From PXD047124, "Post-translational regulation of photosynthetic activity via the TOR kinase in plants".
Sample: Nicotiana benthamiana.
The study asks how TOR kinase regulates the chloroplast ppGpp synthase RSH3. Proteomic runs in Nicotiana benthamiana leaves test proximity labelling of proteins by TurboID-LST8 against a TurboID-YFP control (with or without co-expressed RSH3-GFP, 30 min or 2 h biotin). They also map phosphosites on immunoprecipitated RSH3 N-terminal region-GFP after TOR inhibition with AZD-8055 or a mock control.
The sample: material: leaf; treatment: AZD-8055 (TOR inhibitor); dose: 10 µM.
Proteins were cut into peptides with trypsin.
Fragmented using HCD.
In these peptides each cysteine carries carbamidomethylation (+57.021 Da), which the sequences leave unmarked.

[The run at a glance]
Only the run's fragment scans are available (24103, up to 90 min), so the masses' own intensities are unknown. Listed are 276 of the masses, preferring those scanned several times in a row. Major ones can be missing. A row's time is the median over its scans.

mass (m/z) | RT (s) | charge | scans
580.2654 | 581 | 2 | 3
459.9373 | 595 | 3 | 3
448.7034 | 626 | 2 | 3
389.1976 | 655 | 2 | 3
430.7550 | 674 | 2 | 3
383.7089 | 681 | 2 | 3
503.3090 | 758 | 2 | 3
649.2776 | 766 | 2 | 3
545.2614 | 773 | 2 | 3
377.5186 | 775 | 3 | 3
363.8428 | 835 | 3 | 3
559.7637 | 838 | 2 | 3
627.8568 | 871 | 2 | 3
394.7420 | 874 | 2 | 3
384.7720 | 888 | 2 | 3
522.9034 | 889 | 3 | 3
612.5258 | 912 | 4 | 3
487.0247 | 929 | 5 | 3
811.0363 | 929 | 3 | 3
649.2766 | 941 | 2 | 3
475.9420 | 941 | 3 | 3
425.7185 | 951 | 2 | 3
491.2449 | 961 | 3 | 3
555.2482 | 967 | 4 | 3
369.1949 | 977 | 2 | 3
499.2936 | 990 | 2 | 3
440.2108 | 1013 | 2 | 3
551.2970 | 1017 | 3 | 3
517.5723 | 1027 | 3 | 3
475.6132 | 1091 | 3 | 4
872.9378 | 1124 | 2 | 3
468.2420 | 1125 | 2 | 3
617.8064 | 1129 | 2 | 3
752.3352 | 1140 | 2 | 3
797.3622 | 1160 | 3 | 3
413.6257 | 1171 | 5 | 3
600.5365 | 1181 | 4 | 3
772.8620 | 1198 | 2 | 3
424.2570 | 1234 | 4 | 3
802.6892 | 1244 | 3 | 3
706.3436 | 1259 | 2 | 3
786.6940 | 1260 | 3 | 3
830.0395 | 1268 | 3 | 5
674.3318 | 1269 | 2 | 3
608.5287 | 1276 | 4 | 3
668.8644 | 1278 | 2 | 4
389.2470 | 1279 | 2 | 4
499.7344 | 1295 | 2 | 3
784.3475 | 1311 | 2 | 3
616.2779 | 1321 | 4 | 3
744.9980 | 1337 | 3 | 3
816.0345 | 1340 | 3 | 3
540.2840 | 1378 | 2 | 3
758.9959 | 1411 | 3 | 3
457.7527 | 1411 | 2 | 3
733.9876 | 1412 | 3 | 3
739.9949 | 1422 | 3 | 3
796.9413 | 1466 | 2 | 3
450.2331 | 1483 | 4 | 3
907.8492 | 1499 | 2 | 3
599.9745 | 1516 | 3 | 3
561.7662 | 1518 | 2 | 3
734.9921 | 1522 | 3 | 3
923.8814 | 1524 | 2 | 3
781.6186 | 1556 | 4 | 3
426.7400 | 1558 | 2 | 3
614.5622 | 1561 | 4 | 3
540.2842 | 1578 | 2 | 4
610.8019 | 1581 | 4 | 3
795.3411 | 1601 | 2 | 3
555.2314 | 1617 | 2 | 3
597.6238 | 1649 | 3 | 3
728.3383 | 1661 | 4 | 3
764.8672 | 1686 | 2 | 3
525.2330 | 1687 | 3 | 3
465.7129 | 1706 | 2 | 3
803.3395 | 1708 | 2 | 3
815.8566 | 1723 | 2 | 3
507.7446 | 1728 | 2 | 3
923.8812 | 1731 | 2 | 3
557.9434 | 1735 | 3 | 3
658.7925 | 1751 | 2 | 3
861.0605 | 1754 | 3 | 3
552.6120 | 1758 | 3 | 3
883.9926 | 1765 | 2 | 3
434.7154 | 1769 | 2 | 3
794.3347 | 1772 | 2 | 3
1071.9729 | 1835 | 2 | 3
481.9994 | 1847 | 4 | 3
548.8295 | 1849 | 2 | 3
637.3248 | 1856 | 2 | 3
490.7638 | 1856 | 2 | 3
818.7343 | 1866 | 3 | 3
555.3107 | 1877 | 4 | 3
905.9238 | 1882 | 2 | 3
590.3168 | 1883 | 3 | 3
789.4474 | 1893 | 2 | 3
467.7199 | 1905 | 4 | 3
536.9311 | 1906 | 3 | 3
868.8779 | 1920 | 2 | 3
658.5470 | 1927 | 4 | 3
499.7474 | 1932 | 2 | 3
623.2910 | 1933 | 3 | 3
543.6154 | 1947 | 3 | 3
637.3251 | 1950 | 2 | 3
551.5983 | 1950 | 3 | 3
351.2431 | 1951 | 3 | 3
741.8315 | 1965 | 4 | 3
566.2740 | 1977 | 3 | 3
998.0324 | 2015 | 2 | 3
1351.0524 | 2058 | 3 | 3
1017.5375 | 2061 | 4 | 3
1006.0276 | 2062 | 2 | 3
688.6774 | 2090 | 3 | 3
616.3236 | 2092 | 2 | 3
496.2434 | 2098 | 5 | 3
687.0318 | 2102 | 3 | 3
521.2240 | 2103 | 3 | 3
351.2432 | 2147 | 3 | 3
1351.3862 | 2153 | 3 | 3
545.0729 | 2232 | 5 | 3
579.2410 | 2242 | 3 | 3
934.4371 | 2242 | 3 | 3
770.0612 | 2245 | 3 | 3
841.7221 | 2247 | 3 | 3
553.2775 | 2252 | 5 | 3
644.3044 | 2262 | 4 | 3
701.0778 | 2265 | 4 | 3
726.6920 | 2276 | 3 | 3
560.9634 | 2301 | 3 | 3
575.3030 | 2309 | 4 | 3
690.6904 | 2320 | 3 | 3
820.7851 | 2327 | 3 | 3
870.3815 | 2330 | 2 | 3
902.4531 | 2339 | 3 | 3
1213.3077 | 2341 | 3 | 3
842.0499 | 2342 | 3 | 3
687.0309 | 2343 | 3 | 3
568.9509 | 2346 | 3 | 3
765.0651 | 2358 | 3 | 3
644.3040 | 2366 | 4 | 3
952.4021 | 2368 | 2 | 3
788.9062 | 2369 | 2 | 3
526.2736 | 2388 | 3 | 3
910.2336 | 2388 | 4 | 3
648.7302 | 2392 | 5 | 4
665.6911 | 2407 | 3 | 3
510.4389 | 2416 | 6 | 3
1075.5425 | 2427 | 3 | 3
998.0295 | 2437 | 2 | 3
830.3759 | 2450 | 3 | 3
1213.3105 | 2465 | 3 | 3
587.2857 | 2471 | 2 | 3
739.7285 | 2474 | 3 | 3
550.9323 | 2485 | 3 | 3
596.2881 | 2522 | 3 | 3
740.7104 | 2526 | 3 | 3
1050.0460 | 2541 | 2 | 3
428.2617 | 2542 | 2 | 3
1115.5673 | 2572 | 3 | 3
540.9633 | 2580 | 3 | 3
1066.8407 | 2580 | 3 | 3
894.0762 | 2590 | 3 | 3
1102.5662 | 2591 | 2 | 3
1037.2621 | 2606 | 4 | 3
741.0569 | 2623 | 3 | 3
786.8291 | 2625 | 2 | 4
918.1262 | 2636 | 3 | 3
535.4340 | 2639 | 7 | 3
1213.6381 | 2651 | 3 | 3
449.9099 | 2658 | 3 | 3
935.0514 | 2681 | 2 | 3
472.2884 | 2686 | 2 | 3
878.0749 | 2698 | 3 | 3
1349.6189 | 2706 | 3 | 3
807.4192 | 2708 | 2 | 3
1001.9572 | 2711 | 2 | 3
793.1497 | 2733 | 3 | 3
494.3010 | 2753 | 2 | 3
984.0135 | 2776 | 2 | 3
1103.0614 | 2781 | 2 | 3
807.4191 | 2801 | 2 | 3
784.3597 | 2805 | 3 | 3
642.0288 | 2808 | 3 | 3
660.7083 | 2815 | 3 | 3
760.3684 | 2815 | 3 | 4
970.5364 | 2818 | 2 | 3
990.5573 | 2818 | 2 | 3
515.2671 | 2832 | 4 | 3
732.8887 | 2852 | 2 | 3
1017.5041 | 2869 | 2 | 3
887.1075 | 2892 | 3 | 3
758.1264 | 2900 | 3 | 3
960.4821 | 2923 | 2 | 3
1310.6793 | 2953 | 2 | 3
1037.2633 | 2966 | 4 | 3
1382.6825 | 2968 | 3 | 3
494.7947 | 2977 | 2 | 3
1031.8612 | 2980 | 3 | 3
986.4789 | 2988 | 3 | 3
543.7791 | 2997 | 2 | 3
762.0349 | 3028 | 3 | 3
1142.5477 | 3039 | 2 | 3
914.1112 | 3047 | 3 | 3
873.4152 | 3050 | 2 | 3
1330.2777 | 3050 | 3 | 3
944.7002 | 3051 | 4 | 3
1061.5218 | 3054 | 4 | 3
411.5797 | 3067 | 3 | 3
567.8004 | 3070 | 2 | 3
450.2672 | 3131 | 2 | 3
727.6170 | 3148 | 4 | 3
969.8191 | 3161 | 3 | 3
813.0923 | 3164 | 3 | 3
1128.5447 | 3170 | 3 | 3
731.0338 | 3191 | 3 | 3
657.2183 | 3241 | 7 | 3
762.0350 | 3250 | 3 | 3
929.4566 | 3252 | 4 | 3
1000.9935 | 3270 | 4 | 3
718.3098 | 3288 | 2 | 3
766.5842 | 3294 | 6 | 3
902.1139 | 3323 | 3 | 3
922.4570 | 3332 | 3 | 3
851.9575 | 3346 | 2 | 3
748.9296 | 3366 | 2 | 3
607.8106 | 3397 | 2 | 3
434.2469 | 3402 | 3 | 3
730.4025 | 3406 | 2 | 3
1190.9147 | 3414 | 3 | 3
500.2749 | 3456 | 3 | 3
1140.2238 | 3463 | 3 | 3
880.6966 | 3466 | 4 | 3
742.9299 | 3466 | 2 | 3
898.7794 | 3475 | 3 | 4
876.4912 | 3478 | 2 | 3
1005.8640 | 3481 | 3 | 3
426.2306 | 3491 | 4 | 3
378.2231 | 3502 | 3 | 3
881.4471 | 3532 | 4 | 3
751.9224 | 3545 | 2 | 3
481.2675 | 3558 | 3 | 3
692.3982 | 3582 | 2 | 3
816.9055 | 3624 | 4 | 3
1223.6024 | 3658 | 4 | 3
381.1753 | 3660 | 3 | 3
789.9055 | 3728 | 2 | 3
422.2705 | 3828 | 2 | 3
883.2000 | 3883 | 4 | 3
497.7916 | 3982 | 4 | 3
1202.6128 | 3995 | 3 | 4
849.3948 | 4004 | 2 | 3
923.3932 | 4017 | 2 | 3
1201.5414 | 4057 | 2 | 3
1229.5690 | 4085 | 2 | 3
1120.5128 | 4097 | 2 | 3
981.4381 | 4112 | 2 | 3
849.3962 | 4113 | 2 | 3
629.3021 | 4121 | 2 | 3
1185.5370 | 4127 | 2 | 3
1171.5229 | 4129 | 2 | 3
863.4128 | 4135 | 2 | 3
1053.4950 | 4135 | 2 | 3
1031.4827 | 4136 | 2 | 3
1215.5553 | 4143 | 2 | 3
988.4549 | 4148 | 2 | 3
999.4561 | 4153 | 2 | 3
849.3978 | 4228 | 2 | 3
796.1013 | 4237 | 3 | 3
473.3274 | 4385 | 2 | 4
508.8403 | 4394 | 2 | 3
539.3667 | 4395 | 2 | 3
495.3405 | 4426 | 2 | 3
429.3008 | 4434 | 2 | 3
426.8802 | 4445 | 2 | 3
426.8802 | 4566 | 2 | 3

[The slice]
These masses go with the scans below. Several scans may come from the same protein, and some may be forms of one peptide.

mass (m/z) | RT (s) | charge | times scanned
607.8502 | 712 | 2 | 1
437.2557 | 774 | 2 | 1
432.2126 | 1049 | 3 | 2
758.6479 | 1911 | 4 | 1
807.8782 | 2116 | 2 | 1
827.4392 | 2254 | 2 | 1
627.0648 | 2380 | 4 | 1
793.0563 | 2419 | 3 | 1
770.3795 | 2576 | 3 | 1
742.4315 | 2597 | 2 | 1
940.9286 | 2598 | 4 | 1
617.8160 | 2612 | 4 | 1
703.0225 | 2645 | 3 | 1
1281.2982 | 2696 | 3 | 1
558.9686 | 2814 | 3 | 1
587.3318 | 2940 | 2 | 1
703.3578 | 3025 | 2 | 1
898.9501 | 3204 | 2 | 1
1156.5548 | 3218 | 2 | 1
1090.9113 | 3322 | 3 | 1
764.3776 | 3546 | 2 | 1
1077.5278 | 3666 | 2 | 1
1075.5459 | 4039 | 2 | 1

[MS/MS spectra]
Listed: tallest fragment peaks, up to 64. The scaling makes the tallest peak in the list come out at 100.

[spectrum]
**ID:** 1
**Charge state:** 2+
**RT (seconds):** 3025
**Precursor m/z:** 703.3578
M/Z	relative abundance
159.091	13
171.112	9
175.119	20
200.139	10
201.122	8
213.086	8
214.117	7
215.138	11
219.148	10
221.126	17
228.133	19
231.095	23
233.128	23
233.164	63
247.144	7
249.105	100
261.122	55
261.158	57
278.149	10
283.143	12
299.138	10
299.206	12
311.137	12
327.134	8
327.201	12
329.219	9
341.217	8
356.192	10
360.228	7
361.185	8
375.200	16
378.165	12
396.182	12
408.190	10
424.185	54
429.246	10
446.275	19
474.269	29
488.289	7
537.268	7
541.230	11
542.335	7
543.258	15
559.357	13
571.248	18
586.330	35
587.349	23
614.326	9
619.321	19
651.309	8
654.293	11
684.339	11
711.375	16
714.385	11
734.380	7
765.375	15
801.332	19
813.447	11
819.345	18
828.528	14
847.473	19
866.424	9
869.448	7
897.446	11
Ions assigned:
- 249.105: y2 +TE
- 396.182: y3 +F
- 819.345: y6 +PYY
- 261.158: b2 +IF
- 360.228: b3 +V
- 474.269: b5 +GG
- 587.349: b6 +L
- 847.473: b8 +PY
- 231.095: y2-H2O
- 378.165: y3-H2O
- 541.230: y4-H2O
- 801.332: y6-H2O
- 233.164: a2
- 446.275: a5
- 559.357: a6
- 214.117: internal VGG
- 228.133: internal GGL
- 327.201: internal VGGL
- 361.185: internal FVGG
- 424.185: internal PYY
- 537.268: internal LPYY
- 571.248: internal PYYF
Best hit: IFVGGLPYYFTE
Certainty: 99%
Also possible: none in contention
Protein: Splicing factor U2af large subunit A-like isoform X4 (LOC104249367, A0A1U7YLU1, Nicotiana sylvestris)

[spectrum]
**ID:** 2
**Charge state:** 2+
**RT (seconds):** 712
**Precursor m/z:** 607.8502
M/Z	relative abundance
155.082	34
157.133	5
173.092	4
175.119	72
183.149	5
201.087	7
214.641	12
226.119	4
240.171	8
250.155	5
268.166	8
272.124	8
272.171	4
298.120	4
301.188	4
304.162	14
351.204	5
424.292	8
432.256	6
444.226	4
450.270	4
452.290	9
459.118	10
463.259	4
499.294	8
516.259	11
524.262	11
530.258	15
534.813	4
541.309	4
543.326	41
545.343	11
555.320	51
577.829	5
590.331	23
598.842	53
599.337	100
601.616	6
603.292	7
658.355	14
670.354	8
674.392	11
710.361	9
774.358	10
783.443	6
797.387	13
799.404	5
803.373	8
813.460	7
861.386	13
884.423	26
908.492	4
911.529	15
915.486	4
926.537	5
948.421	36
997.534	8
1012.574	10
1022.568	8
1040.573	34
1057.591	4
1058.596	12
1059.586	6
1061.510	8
Ions assigned:
- 175.119: y1 +R
- 304.162: y2 +E
- 432.256: y3 +K
- 545.343: y4 +I
- 674.392: y5 +E
- 543.326: y9 2+
- 201.087: b2 +EA
- 272.124: b3 +A
- 541.309: b5 +LR
- 670.354: b6 +E
- 783.443: b7 +I
- 911.529: b8 +K
- 1040.573: b9 +E
- 813.460: y6-NH3
- 926.537: y7-NH3
- 499.294: y8-NH3 2+
- 534.813: y9-NH3 2+
- 1022.568: b9-H2O
- 173.092: a2
- 1012.574: a9
- 598.842: parent-H2O 2+
- 599.337: parent-NH3 2+
Best hit: EAALREIKER
Certainty: 90%
Also possible: none in contention
Protein: 60S ribosomal protein L24-like (LOC104235770, A0A1U7XLQ7, Nicotiana sylvestris)

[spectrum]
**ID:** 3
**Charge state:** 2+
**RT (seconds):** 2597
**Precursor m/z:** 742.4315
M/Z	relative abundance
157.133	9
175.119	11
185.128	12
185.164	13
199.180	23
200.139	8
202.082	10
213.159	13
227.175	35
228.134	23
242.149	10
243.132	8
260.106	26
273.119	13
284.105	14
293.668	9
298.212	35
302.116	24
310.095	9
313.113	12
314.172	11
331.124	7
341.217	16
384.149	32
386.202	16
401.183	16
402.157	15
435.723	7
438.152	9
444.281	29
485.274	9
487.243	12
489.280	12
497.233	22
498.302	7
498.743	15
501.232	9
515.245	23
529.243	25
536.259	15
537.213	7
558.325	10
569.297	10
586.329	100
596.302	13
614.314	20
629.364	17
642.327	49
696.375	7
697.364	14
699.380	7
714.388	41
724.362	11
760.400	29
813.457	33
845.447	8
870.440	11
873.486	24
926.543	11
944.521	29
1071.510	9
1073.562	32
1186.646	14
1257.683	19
Ions assigned:
- 444.281: y4
- 558.325: y5 +N
- 629.364: y6 +A
- 760.400: y7 +M
- 873.486: y8 +L
- 944.521: y9 +A
- 1073.562: y10 +E
- 1186.646: y11 +L
- 1257.683: y12 +A
- 227.175: b2 +LL
- 298.212: b3 +A
- 926.543: b9
- 199.180: a2
- 314.172: internal ALE
Best hit: LLALEALMANPSIK
Certainty: 99%
Also possible: none in contention
Protein: Elongation factor TuB, chloroplastic (TUFB, Q43364, Nicotiana sylvestris) (or a close relative)

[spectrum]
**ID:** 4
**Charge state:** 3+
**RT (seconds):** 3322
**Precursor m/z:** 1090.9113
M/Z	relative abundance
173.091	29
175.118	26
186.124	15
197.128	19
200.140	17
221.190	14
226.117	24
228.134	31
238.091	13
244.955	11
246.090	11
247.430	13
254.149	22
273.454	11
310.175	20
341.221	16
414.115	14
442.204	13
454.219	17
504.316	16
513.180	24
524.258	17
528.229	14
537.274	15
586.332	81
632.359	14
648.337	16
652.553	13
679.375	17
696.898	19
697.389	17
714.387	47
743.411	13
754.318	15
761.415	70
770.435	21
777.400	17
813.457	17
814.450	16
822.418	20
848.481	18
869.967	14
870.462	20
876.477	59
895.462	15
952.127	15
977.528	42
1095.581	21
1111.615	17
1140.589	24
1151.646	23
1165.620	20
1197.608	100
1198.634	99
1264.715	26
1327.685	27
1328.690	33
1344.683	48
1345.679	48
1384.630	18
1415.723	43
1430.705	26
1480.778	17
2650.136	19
Ions assigned:
- 310.175: y2 +YK
- 876.477: y7
- 977.528: y8 +T
- 1140.589: y9 +Y
- 1197.608: y10 +G
- 1344.683: y11 +F
- 1415.723: y12 +A
- 822.418: y14 2+ +EV
- 648.337: b6
- 761.415: b7 +L
- 1151.646: b11
- 1264.715: b12 +L
- 696.898: b13 2+ +Q
- 770.435: b14 2+ +F
- 1480.778: b27 2+
- 743.411: b7-H2O
- 869.967: b16-NH3 2+
- 504.316: internal PPPVL
- 870.462: b16-NH3 2+ isotope
- 1345.679: y11 isotope
Best hit: FTDVGKLPPPVLQFSEVAFGYTPENLIYK with an M+1 precursor
Certainty: 99%
Also possible: none in contention
Protein: ABC transporter F family member 1 (LOC104236710, A0A1U7XA78, Nicotiana sylvestris)

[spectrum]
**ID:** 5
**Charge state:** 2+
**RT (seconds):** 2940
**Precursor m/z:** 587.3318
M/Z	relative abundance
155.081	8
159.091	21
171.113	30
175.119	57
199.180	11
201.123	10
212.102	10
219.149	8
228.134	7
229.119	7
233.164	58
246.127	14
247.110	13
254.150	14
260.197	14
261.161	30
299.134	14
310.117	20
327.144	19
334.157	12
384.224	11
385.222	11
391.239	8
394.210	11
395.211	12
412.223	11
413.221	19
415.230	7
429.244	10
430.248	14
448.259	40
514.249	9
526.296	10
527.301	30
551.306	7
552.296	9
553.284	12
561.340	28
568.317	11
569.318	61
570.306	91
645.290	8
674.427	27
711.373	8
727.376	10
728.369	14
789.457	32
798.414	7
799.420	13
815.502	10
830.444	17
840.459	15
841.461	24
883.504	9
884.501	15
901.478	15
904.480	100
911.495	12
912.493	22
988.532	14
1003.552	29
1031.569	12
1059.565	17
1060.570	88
Ions assigned:
- 260.197: y2 +LK
- 391.239: y3 +M
- 448.259: y4 +G
- 561.340: y5 +L
- 674.427: y6 +L
- 789.457: y7 +D
- 904.480: y8 +D
- 1003.552: y9 +V
- 1060.570: y10 +G
- 171.113: b2 +LG
- 430.248: y4-H2O
Best hit: LGVDDLLGMLK
Certainty: 99%
Also possible: none in contention
Protein: Sister chromatid cohesion protein PDS5 homolog B isoform X1 (LOC104231552, A0A1U7WZM7, Nicotiana sylvestris)

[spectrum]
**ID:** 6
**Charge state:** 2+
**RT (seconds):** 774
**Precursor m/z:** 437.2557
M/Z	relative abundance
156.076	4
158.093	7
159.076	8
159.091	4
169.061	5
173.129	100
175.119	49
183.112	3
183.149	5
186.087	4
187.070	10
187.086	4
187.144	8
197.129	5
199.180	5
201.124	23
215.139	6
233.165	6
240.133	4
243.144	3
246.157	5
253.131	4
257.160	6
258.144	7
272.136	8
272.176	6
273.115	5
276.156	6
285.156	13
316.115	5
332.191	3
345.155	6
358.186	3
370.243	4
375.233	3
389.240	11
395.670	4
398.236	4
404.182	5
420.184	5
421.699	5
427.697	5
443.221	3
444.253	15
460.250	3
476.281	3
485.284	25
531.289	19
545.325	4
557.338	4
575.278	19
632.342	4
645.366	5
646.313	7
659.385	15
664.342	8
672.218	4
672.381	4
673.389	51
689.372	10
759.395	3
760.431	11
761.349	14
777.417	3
Ions assigned:
- 276.156: y2 +Q[Deamidated]K
- 389.240: y3 +I
- 545.325: y5 +GV
- 673.389: y7 +GA
- 201.124: b2 +TV
- 258.144: b3 +G
- 183.112: b2-H2O
- 240.133: b3-H2O
- 173.129: a2
- 186.087: internal GAG
- 285.156: internal VGAG
Best hit: TVGAGVIQ[Deamidated]K
Certainty: 95%
Also possible: none in contention
Protein: Elongation factor TuB, chloroplastic (TUFB, Q43364, Nicotiana sylvestris) (or a close relative)

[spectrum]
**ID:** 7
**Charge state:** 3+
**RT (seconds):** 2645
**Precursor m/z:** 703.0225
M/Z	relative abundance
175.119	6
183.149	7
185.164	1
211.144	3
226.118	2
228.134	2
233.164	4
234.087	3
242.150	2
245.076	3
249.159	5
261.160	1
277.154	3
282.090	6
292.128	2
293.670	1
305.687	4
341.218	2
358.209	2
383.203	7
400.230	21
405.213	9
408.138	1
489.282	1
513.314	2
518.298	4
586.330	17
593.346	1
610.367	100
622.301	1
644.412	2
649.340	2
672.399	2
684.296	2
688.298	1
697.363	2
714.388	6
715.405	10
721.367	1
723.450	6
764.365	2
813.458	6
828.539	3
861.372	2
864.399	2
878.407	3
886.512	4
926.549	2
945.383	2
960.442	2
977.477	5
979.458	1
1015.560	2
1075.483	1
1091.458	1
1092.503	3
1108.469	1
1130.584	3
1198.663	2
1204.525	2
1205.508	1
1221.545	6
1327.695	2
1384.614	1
Ions assigned:
- 175.119: y1 +R
- 400.230: y3 +PQ
- 513.314: y4 +I
- 610.367: y5 +P
- 305.687: y5 2+
- 723.450: y6 +I
- 886.512: y7 +Y
- 1015.560: y8 +E
- 1130.584: y9 +D
- 277.154: b2 +IY
- 405.213: b3 +Q
- 518.298: b4 +L
- 649.340: b5 +M
- 764.365: b6 +D
- 878.407: b7 +N
- 977.477: b8 +V
- 1092.503: b9 +D
- 1221.545: b10 +E
- 1384.614: b11 +Y
- 383.203: y3-NH3
- 593.346: y5-NH3
- 861.372: b7-NH3
- 960.442: b8-NH3
- 1075.483: b9-NH3
- 1204.525: b10-NH3
- 249.159: a2
- 183.149: internal IP-CO
- 211.144: internal IP
- 226.118: internal PQ
- 242.150: internal QL
- 245.076: internal DE
- 292.128: internal YQ
- 408.138: internal DEY
Best hit: IYQLMDNVDEYIPIPQR
Certainty: 99%
Also possible: none in contention
Protein: Elongation factor TuB, chloroplastic (TUFB, Q43364, Nicotiana sylvestris)

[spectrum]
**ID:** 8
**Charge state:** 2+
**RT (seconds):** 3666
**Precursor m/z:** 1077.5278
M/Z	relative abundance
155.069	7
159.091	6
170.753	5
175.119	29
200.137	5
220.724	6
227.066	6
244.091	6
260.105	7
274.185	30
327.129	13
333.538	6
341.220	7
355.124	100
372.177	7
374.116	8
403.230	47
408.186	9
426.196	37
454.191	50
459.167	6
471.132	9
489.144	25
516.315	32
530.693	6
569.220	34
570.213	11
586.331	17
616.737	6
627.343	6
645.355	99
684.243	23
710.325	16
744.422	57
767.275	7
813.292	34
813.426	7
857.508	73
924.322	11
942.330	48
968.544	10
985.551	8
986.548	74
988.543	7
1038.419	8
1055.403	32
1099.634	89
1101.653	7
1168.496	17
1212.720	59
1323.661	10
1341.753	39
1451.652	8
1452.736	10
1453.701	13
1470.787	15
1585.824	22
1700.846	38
Ions assigned:
- 175.119: y1 +R
- 274.185: y2 +V
- 403.230: y3 +E
- 516.315: y4 +L
- 645.355: y5 +E
- 744.422: y6 +V
- 857.508: y7 +L
- 986.548: y8 +E
- 1099.634: y9 +L
- 1212.720: y10 +L
- 1341.753: y11 +E
- 1470.787: y12 +E
- 1585.824: y13 +D
- 1700.846: y14 +D
- 227.066: b2 +[Gln->pyro-Glu]-QD
- 355.124: b3 +Q
- 454.191: b4 +V
- 569.220: b5 +D
- 684.243: b6 +D
- 813.292: b7 +E
- 942.330: b8 +E
- 1055.403: b9 +L
- 1168.496: b10 +L
- 627.343: y5-H2O
- 968.544: y8-H2O
- 924.322: b8-H2O
- 327.129: a3
- 426.196: a4
- 244.091: internal DQ
- 372.177: internal EEL
- 374.116: internal DEE
- 489.144: internal DDEE
Best hit: [Gln->pyro-Glu]-QDQVDDEELLELVELEVR
Certainty: 99%
Also possible: none in contention
Protein: Elongation factor TuB, chloroplastic (TUFB, Q43364, Nicotiana sylvestris)

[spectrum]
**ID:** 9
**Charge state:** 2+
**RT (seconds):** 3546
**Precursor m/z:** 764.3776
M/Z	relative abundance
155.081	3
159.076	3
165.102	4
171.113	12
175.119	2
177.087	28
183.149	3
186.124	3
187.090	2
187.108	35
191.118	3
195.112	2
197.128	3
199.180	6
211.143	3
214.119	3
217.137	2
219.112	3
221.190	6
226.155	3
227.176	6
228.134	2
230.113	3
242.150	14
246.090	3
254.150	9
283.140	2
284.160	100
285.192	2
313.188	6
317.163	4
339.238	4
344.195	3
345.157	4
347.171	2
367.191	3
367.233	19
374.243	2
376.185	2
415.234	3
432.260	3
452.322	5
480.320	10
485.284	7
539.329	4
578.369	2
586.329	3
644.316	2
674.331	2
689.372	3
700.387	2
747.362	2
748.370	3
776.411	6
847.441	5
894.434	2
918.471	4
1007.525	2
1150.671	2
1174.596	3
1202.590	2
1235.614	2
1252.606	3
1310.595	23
Ions assigned:
- 177.087: y2 +SA
- 171.113: b2 +GL
- 242.150: b3 +A
- 313.188: b4 +A
- 747.362: b8
- 894.434: b9 +F
- 1007.525: b10 +L
- 1252.606: b13 +MGG
- 159.076: y2-H2O
- 285.192: a4
Best hit: GLAAFATDFLMGGVSA
Certainty: 99%
Also possible: none in contention
Protein: ADP/ATP translocase (LOC104213124, A0A1U7VG88, Nicotiana sylvestris)

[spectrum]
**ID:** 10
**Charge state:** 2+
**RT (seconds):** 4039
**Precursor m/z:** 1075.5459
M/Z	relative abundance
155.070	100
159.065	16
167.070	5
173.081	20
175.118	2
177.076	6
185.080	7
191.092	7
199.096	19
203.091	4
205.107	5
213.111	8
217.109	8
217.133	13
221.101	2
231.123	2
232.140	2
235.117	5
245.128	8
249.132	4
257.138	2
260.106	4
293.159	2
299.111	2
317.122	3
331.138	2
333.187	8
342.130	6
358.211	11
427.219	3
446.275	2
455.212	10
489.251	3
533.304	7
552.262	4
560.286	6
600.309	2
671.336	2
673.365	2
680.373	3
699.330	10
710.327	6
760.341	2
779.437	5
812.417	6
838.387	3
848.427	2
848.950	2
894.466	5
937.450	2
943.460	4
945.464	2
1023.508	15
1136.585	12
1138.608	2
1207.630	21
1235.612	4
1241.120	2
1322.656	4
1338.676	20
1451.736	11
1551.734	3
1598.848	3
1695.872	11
Ions assigned:
- 175.118: y1 +R
- 232.140: y2 +G
- 333.187: y3 +T
- 446.275: y4 +I
- 533.304: y5 +S
- 680.373: y6 +F
- 779.437: y7 +V
- 894.466: y8 +D
- 1023.508: y9 +E
- 1136.585: y10 +I
- 1207.630: y11 +A
- 1338.676: y12 +M
- 1451.736: y13 +L
- 1598.848: y14 +F
- 1695.872: y15 +P
- 848.427: y15 2+
- 342.130: b3 +[Gln->pyro-Glu]-QTE
- 455.212: b4 +L
- 552.262: b5 +P
- 699.330: b6 +F
- 812.417: b7 +L
- 943.460: b8 +M
- 560.286: y10-NH3 2+
- 427.219: a4
- 671.336: a6
- 358.211: internal LPF
- 489.251: internal PFLM
Best hit: [Gln->pyro-Glu]-QTELPFLMAIEDVFSITGR
Certainty: 99%
Also possible: none in contention
Protein: Elongation factor TuB, chloroplastic (TUFB, Q43364, Nicotiana sylvestris) (or a close relative)

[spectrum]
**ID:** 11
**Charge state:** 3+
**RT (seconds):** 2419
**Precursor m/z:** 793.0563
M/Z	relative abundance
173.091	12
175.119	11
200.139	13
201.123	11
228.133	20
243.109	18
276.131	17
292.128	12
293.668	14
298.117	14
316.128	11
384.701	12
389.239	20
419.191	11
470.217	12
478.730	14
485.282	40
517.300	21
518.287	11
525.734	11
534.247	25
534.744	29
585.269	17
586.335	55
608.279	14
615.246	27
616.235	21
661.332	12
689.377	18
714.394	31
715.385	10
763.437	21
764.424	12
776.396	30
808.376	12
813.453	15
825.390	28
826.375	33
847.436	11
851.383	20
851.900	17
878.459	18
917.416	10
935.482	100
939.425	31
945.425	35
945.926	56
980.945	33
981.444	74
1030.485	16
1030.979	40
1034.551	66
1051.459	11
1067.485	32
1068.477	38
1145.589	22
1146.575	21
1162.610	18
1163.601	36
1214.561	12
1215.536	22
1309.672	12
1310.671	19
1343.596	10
Ions assigned:
- 389.239: y3 +LEK
- 517.300: y4 +Q
- 763.437: y6 +FV
- 878.459: y7 +D
- 935.482: y8 +G
- 1034.551: y9 +V
- 1162.610: y10 +Q
- 1309.672: y11 +F
- 292.128: b2 +YQ
- 615.246: b5 +AHD
- 825.390: b7 +PL
- 939.425: b8 +N
- 470.217: b8 2+
- 1068.477: b9 +Q[Deamidated]
- 534.744: b9 2+
- 1215.536: b10 +F
- 608.279: b10 2+
- 1343.596: b11 +Q
- 1145.589: y10-NH3
- 808.376: b7-NH3
- 1051.459: b9-NH3
- 525.734: b9-H2O 2+
- 419.191: internal VGDF
Best hit: YQAHDPLNQ[Deamidated]FQVGDFVQLEK
Certainty: 70%
Also possible: YQAHDPLNQFQVGDFVQLEK with an M+1 precursor (20%)
Protein: Small ribosomal subunit protein uS17c (LOC107815349, A0A1S4C661, Nicotiana tabacum)

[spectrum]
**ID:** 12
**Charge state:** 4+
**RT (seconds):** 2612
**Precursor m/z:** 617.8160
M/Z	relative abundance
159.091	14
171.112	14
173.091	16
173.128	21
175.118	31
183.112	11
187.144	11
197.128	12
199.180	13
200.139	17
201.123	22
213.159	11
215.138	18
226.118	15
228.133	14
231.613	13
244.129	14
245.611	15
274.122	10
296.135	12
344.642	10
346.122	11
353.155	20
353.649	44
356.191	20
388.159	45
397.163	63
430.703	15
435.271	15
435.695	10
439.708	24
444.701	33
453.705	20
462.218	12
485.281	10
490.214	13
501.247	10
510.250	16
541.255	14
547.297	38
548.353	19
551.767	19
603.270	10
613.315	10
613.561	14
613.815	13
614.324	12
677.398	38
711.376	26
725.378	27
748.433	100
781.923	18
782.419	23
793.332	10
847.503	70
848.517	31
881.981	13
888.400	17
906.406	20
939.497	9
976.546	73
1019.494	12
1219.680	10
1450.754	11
Ions assigned:
- 175.118: y1 +R
- 435.271: y3 +FL
- 548.353: y4 +L
- 677.398: y5 +E
- 748.433: y6 +A
- 847.503: y7 +V
- 976.546: y8 +E
- 1219.680: y10 +DK
- 725.378: y12 2+ +TE
- 781.923: y13 2+ +I
- 881.981: y15 2+ +SI
- 939.497: y16 2+ +D
- 353.155: b4
- 490.214: b5 +H
- 245.611: b5 2+
- 296.135: b6 2+ +T
- 353.649: b7 2+ +D
- 397.163: b8 2+ +S
- 906.406: b9 +I
- 453.705: b9 2+
- 1019.494: b10 +I
- 510.250: b10 2+
- 541.255: b15 3+
- 344.642: b7-H2O 2+
- 388.159: b8-H2O 2+
- 888.400: b9-H2O
- 444.701: b9-H2O 2+
- 501.247: b10-H2O 2+
- 551.767: b11-H2O 2+
- 462.218: a5
- 613.315: parent-H2O 4+
- 613.561: parent-NH3 4+
- 171.112: internal VA
- 173.128: internal SI-CO
- 183.112: internal SI-H2O
- 187.144: internal IT-CO
- 197.128: internal IT-H2O
- 201.123: internal SI
- 215.138: internal IT
- 244.129: internal DK
- 346.122: internal TED
- 613.815: parent-NH3 4+ isotope
- 782.419: y13 2+ isotope
Best hit: HGSAHTDSIITEDKEVAELFLR
Certainty: 99%
Also possible: none in contention
Protein: Delta-1-pyrroline-5-carboxylate synthase (LOC107797411, A0A1S4AGF4, Nicotiana tabacum)

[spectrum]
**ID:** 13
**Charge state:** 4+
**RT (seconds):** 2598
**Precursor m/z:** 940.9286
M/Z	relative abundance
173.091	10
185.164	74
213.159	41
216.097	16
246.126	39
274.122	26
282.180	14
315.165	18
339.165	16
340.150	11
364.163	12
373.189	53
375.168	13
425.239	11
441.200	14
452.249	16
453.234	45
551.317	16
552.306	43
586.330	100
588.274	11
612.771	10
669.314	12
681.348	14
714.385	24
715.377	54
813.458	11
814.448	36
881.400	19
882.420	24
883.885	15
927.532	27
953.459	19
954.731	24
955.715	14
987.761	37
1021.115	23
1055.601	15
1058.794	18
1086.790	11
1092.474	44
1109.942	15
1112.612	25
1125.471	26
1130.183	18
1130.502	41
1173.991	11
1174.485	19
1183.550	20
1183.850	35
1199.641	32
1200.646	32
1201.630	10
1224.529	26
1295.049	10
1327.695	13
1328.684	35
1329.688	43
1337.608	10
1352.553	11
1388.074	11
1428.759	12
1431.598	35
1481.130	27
Ions assigned:
- 364.163: y3 +CGK
- 881.400: y7
- 441.200: y7 2+
- 1125.471: y9 +ED
- 1224.529: y10 +V
- 612.771: y10 2+
- 1337.608: y11 +I
- 669.314: y11 2+
- 1109.942: y18 2+
- 1173.991: y19 2+ +K
- 1295.049: y21 2+ +EL
- 1352.553: y22 2+ +D
- 1388.074: y23 2+ +A
- 1431.598: y24 2+ +S
- 954.731: y24 3+
- 1481.130: y25 2+ +V
- 987.761: y25 3+
- 1058.794: y27 3+ +NV
- 1092.474: y28 3+ +T
- 1130.183: y29 3+ +L
- 213.159: b2 +VL
- 373.189: b3 +C
- 185.164: a2
- 315.165: internal TNV
- 375.168: internal CLT
- 1174.485: y19 2+ isotope
Best hit: VLCLTNVVSADELKDDEDYEDIVEDMRTECGK
Certainty: 99%
Also possible: none in contention
Protein: Splicing factor U2af large subunit A-like isoform X4 (LOC104249367, A0A1U7YLU1, Nicotiana sylvestris)

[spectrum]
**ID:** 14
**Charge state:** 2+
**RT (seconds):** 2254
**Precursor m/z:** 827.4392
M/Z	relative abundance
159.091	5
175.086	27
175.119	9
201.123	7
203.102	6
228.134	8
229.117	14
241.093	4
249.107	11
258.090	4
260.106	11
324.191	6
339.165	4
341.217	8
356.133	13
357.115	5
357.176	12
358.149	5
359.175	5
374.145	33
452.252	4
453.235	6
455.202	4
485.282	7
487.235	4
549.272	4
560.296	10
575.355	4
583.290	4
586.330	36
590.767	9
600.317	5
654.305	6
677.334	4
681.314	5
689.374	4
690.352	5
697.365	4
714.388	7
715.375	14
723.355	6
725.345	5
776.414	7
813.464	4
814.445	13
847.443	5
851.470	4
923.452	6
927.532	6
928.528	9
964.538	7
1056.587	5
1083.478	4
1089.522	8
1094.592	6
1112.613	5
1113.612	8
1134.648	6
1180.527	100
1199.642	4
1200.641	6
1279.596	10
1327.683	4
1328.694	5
Ions assigned:
- 249.107: y2 +TE
- 560.296: y5 +PLT
- 723.355: y6 +Y
- 964.538: y8 +LK
- 1134.648: y10 +GI
- 229.117: b2 +LD
- 357.176: b3 +Q
- 690.352: b6 +YGI
- 1094.592: b9 +LKY
- 339.165: b3-H2O
- 201.123: a2
Best hit: LDQYGILKYPLTTE
Certainty: 90%
Also possible: none in contention
Protein: Large ribosomal subunit protein uL23 (RPL23A, Q07761, Nicotiana tabacum)

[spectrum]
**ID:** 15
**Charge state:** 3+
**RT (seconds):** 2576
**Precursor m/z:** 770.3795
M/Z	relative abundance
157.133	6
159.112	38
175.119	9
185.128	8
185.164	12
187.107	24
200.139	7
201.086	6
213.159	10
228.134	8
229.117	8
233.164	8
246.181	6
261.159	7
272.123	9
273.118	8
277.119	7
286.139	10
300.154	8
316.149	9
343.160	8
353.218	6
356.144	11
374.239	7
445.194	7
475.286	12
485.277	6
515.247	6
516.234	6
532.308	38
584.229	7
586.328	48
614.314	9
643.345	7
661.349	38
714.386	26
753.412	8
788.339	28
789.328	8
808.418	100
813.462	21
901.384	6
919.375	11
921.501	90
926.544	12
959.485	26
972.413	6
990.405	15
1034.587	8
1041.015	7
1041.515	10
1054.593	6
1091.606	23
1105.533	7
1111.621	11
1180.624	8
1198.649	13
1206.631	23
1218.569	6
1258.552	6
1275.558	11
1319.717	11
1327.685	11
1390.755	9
Ions assigned:
- 246.181: y2 +VK
- 374.239: y3 +Q
- 475.286: y4 +T
- 532.308: y5 +G
- 661.349: y6 +E
- 808.418: y7 +F
- 921.501: y8 +I
- 1034.587: y9 +I
- 1091.606: y10 +G
- 1206.631: y11 +D
- 1319.717: y12 +L
- 1390.755: y13 +A
- 187.107: b2 +SV
- 316.149: b3 +E
- 445.194: b4 +E
- 516.234: b5 +A
- 788.339: b8 +SNA
- 919.375: b9 +M
- 1275.558: b13
- 643.345: y6-H2O
- 972.413: b10-H2O
- 159.112: a2
- 157.133: internal AL-CO
- 185.128: internal AL
- 200.139: internal QV-CO
- 201.086: internal EA
- 228.134: internal QV
- 229.117: internal VE
- 233.164: internal IF-CO
- 261.159: internal IF
- 273.118: internal ASN
- 277.119: internal FE
- 286.139: internal LDG
- 300.154: internal ALD
Best hit: SVEEASNAMALDGIIFEGTQVK
Certainty: 99%
Also possible: none in contention
Protein: Splicing factor U2af large subunit A-like isoform X4 (LOC104249367, A0A1U7YLU1, Nicotiana sylvestris)

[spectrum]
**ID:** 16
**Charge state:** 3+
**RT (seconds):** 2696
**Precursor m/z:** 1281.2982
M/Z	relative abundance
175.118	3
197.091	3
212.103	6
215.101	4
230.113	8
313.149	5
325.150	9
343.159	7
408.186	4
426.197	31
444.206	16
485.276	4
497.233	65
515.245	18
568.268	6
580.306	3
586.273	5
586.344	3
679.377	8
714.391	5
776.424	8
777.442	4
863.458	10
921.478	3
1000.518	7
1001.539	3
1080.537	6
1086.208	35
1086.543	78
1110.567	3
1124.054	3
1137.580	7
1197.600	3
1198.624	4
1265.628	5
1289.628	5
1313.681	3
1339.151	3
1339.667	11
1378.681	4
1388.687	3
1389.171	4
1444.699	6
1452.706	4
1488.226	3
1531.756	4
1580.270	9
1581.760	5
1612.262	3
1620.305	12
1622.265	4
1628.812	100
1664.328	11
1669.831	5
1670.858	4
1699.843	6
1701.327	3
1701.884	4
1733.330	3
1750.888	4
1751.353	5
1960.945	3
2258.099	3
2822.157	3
Ions assigned:
- 175.118: y1 +R
- 679.377: y5
- 776.424: y6 +P
- 863.458: y7 +S
- 1000.518: y8 +H
- 1137.580: y9 +H
- 1265.628: y10 +Q
- 1669.831: y13 +YQI
- 1960.945: y15 +QY
- 1289.628: y21 2+
- 1339.151: y22 2+ +V
- 1388.687: y23 2+ +V
- 1452.706: y24 2+ +Q
- 1488.226: y25 2+ +A
- 1531.756: y26 2+ +S
- 1580.270: y27 2+ +P
- 1628.812: y28 2+ +P
- 1664.328: y29 2+ +A
- 1699.843: y30 2+ +A
- 215.101: b2 +[Acetyl]-AT
- 343.159: b3 +Q
- 444.206: b4 +T
- 515.245: b5 +A
- 586.273: b6 +A
- 1086.543: y17-NH3 2+
- 1620.305: y28-NH3 2+
- 197.091: b2-H2O
- 325.150: b3-H2O
- 426.197: b4-H2O
- 497.233: b5-H2O
- 568.268: b6-H2O
- 212.103: internal TQ-H2O
- 230.113: internal TQ
- 580.306: internal PPSAQV
Best hit: [Acetyl]-ATQTAAPPSAQVVGNAFVEQYYQIQHHSPELVYR
Certainty: 99%
Also possible: none in contention
Protein: Ras GTPase-activating protein-binding protein 2 (LOC104216214, A0A1U7VHZ2, Nicotiana sylvestris)

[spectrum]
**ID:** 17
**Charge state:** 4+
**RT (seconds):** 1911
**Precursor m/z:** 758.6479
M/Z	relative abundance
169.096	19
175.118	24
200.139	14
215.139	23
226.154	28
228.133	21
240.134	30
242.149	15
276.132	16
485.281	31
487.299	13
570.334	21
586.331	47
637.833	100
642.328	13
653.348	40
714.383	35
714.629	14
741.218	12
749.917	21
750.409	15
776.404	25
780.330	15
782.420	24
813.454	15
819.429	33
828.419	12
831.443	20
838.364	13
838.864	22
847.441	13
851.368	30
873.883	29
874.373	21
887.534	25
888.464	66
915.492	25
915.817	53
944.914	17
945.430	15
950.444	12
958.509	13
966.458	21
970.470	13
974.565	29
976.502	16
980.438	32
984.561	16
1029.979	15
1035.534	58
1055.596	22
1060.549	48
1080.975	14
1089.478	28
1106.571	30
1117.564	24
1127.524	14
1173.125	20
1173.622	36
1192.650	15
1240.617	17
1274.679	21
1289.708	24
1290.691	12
Ions assigned:
- 175.118: y1 +R
- 487.299: y4 +ALQ
- 984.561: y8
- 1055.596: y9 +A
- 1192.650: y10 +H
- 1060.549: y18 2+
- 1173.125: y20 2+ +PK
- 782.420: y20 3+
- 915.492: y24 3+
- 1173.622: y20 2+ isotope
Best hit: ASQGTLQPKPEQESILMHAQQQIALQR with an M+1 precursor
Certainty: 55%
Also possible: ASQGTLQ[Deamidated]PKPEQESILMHAQQQIALQR (20%); ASQ[Deamidated]GTLQPKPEQESILMHAQQQIALQR (15%)
Protein: Splicing factor U2af large subunit A-like isoform X4 (LOC104249367, A0A1U7YLU1, Nicotiana sylvestris)

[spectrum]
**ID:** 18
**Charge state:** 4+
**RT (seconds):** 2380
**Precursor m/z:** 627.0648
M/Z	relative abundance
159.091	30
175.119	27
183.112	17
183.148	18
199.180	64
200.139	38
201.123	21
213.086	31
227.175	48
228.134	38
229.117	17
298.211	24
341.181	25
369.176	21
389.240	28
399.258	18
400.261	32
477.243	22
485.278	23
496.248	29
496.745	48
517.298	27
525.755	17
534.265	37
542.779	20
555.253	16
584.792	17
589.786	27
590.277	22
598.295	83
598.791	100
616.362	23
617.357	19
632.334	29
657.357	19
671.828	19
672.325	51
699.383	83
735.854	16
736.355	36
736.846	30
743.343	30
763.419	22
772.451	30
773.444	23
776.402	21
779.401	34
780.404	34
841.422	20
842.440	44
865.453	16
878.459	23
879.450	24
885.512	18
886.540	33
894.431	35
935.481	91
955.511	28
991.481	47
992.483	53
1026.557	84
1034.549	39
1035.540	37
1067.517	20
Ions assigned:
- 389.240: y3 +LEK
- 517.298: y4 +Q
- 616.362: y5 +V
- 878.459: y7 +DF
- 935.481: y8 +G
- 1034.549: y9 +V
- 672.325: y17 3+
- 743.343: b6
- 477.243: b8 2+ +PL
- 1067.517: b9 +N
- 534.265: b9 2+
- 598.295: b10 2+ +Q
- 671.828: b11 2+ +F
- 736.355: b12 2+ +Q[Deamidated]
- 525.755: b9-NH3 2+
- 589.786: b10-NH3 2+
Best hit: KYQAHDPLNQFQ[Deamidated]VGDFVQLEK
Certainty: 55%
Also possible: KYQAHDPLNQFQVGDFVQLEK with an M+1 precursor (20%); KYQAHDPLNQ[Deamidated]FQVGDFVQLEK (15%)
Protein: Small ribosomal subunit protein uS17c (LOC107815349, A0A1S4C661, Nicotiana tabacum)

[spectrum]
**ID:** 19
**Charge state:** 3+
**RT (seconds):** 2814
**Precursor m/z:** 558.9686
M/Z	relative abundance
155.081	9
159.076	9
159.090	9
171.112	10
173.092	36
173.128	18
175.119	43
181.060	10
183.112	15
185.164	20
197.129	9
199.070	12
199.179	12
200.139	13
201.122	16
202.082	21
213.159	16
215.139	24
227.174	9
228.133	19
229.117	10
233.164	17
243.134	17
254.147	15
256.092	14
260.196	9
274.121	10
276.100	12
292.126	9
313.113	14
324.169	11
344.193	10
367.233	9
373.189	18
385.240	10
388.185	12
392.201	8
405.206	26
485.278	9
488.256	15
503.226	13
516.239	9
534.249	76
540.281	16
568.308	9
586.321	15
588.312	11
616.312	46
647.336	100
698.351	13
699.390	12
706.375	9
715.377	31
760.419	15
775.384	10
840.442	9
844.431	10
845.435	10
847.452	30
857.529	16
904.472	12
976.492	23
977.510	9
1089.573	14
Ions assigned:
- 175.119: y1 +R
- 405.206: y3 +TE
- 534.249: y4 +E
- 647.336: y5 +L
- 324.169: y5 2+
- 760.419: y6 +L
- 847.452: y7 +S
- 976.492: y8 +E
- 1089.573: y9 +L
- 159.076: b2 +AS
- 586.321: b6
- 699.390: b7 +L
- 388.185: y3-NH3
- 516.239: y4-H2O
- 568.308: b6-H2O
Best hit: ASTVQVLESLLETER
Certainty: 99%
Also possible: none in contention
Protein: Interferon-induced guanylate-binding protein 1-like (LOC104213313, A0A1U7VGX1, Nicotiana sylvestris)

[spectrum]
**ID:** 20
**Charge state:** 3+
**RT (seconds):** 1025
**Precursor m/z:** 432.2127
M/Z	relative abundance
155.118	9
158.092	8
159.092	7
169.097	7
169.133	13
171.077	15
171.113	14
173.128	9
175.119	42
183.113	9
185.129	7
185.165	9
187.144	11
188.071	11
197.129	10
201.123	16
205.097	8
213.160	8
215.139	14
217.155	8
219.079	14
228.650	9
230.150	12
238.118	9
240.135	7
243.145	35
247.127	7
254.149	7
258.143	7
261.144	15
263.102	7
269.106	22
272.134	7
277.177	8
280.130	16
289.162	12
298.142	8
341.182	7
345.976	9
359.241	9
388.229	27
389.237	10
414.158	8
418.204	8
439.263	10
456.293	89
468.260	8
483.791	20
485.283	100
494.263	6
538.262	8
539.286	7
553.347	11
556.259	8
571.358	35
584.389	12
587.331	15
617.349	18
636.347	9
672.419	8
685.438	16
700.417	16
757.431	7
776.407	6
Ions assigned: no ion series assigned
Best hit: not identified

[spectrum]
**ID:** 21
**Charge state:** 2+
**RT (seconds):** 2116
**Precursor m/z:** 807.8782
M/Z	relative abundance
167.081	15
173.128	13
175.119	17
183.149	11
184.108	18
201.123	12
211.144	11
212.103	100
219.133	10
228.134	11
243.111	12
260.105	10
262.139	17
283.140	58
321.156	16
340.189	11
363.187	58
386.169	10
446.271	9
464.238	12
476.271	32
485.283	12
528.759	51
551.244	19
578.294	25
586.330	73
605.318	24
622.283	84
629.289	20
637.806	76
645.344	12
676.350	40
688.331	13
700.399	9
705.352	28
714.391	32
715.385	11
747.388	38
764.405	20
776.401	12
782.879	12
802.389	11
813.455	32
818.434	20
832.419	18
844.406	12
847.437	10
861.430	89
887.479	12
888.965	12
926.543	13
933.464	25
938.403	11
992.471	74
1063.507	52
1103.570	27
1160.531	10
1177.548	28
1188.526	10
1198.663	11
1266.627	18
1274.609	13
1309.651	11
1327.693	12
Ions assigned:
- 262.139: y2 +DK
- 363.187: y3 +T
- 476.271: y4 +I
- 605.318: y5 +E
- 676.350: y6 +A
- 747.388: y7 +A
- 861.430: y8 +N
- 992.471: y9 +M
- 1063.507: y10 +A
- 1177.548: y11 +N
- 1274.609: y12 +P
- 637.806: y12 2+
- 844.406: y8-NH3
- 1160.531: y11-NH3
- 629.289: y12-NH3 2+
- 283.140: internal PNA
- 386.169: internal NAAE
Best hit: QDPPNAMNAAEITDK
Certainty: 99%
Also possible: none in contention
Protein: a variant or close relative of ADP-ribosylation factor (LOC104211668, A0A1U7VB63, Nicotiana sylvestris)

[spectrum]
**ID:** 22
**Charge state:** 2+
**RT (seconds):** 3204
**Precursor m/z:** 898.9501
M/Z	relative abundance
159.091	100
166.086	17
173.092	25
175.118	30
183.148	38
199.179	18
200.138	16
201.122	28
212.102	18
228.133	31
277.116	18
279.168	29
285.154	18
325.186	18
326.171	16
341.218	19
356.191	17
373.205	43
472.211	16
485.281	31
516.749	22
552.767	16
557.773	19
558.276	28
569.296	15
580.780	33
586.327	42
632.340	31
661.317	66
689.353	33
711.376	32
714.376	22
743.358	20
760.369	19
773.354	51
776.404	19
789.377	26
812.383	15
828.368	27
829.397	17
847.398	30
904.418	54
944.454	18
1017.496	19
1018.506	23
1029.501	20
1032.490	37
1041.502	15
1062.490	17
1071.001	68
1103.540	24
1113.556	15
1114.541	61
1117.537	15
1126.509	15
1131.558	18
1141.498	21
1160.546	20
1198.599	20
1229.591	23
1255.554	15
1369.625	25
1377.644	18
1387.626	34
Ions assigned:
- 166.086: y1 +F
- 279.168: y2 +L
- 689.353: b6
- 760.369: b7 +A
- 847.398: b8 +S
- 904.418: b9 +G
- 1032.490: b11 +GA
- 1103.540: b12 +A
- 1160.546: b13 +G
- 743.358: b7-NH3
- 829.397: b8-H2O
- 1387.626: b16-H2O
- 285.154: internal GNL
- 356.191: internal AGNL
- 159.091: W immonium
Best hit: WFAGNLASGGAAGASSLLF
Certainty: 99%
Also possible: none in contention
Protein: ADP/ATP translocase (LOC104213124, A0A1U7VG88, Nicotiana sylvestris)

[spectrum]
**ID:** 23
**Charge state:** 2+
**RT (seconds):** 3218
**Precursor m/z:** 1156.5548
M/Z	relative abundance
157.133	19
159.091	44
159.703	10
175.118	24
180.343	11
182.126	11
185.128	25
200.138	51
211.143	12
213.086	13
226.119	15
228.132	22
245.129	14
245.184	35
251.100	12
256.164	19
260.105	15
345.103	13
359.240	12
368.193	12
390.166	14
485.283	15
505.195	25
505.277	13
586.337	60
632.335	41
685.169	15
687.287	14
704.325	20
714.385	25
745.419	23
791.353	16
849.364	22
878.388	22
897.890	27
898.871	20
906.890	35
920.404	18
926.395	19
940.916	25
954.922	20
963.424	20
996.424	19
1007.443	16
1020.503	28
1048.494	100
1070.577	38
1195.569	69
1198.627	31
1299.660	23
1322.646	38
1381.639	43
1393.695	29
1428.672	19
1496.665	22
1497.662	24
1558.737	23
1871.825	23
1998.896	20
Ions assigned:
- 245.184: y2 +LL
- 200.138: b2 +KA
- 704.325: b6
- 791.353: b7 +S
- 878.388: b8 +S
- 1048.494: b10 +GI
- 1195.569: b11 +F
- 1381.639: b12 +W
- 1496.665: b13 +D
- 906.890: b16 2+ +NDS
- 963.424: b17 2+ +L
- 1998.896: y18-NH3
- 182.126: b2-H2O
- 687.287: b6-NH3
- 897.890: b16-H2O 2+
- 954.922: b17-NH3 2+
- 1020.503: a10
- 256.164: internal LAA
- 345.103: internal DND
- 390.166: internal PYE
- 505.195: internal PYED
- 159.091: W immonium
- 1497.662: b13 isotope
Best hit: KAPYEDSSGIFWDNDSLAALL
Certainty: 99%
Also possible: none in contention
Protein: a variant or close relative of Delta-1-pyrroline-5-carboxylate synthase (LOC107797411, A0A1S4AGF4, Nicotiana tabacum)

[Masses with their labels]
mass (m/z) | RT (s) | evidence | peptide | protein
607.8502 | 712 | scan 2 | EAALREIKER | 60S ribosomal protein L24-like (A0A1U7XLQ7)
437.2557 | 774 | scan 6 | TVGAGVIQ[Deamidated]K | TUFB (or a close relative)
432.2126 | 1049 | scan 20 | no label | -
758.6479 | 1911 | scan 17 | ASQGTLQPKPEQESILMHAQQQIALQR with an M+1 precursor (uncertain) | Splicing factor U2af large subunit A-like isoform X4 (A0A1U7YLU1)
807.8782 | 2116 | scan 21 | QDPPNAMNAAEITDK | a variant or close relative of ADP-ribosylation factor (A0A1U7VB63)
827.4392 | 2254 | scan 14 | LDQYGILKYPLTTE | RPL23A
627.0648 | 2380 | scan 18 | KYQAHDPLNQFQ[Deamidated]VGDFVQLEK (modification uncertain) | Small ribosomal subunit protein uS17c (A0A1S4C661)
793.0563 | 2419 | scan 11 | YQAHDPLNQ[Deamidated]FQVGDFVQLEK (uncertain) | Small ribosomal subunit protein uS17c (A0A1S4C661)
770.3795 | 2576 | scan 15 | SVEEASNAMALDGIIFEGTQVK | Splicing factor U2af large subunit A-like isoform X4 (A0A1U7YLU1)
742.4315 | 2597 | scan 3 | LLALEALMANPSIK | TUFB (or a close relative)
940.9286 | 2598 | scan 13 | VLCLTNVVSADELKDDEDYEDIVEDMRTECGK | Splicing factor U2af large subunit A-like isoform X4 (A0A1U7YLU1)
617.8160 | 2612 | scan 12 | HGSAHTDSIITEDKEVAELFLR | Delta-1-pyrroline-5-carboxylate synthase (A0A1S4AGF4)
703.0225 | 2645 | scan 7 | IYQLMDNVDEYIPIPQR | TUFB
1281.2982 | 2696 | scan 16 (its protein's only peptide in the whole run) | [Acetyl]-ATQTAAPPSAQVVGNAFVEQYYQIQHHSPELVYR | Ras GTPase-activating protein-binding protein 2 (A0A1U7VHZ2) (rests on one peptide)
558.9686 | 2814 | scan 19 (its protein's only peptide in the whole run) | ASTVQVLESLLETER | Interferon-induced guanylate-binding protein 1-like (A0A1U7VGX1) (rests on one peptide)
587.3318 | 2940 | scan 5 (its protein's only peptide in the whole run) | LGVDDLLGMLK | Sister chromatid cohesion protein PDS5 homolog B isoform X1 (A0A1U7WZM7) (rests on one peptide)
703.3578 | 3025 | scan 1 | IFVGGLPYYFTE | Splicing factor U2af large subunit A-like isoform X4 (A0A1U7YLU1)
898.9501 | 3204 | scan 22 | WFAGNLASGGAAGASSLLF | ADP/ATP translocase (A0A1U7VG88)
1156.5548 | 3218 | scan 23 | KAPYEDSSGIFWDNDSLAALL | a variant or close relative of Delta-1-pyrroline-5-carboxylate synthase (A0A1S4AGF4)
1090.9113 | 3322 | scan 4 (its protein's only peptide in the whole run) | FTDVGKLPPPVLQFSEVAFGYTPENLIYK with an M+1 precursor | ABC transporter F family member 1 (A0A1U7XA78) (rests on one peptide)
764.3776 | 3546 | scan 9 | GLAAFATDFLMGGVSA | ADP/ATP translocase (A0A1U7VG88)
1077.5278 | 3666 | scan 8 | [Gln->pyro-Glu]-QDQVDDEELLELVELEVR | TUFB
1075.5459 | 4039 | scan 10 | [Gln->pyro-Glu]-QTELPFLMAIEDVFSITGR | TUFB (or a close relative)

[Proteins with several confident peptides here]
- Scans 1, 13, 15 and 17: 4 peptides of Splicing factor U2af large subunit A-like isoform X4 (LOC104249367, A0A1U7YLU1, Nicotiana sylvestris). These scans cover residues 353-374, 419-430, 493-519 and 531-562 of its 631 residues.
- Scans 3, 6, 7, 8 and 10: 5 peptides of Elongation factor TuB, chloroplastic (TUFB, Q43364, Nicotiana sylvestris). These scans cover residues 214-231, 252-265, 275-310 and 474-482 of its 485 residues. 3 of the peptides could also come from a close relative.
- Scans 9 and 22: 2 peptides of ADP/ATP translocase (LOC104213124, A0A1U7VG88, Nicotiana sylvestris). These scans cover residues 132-147 and 240-258 of its 436 residues.
- Scans 11 and 18: 2 peptides of Small ribosomal subunit protein uS17c (LOC107815349, A0A1S4C661, Nicotiana tabacum). These scans cover residues 96-116 of its 158 residues.
- Scans 12 and 23: 2 peptides of Delta-1-pyrroline-5-carboxylate synthase (LOC107797411, A0A1S4AGF4, Nicotiana tabacum) or of its close relatives.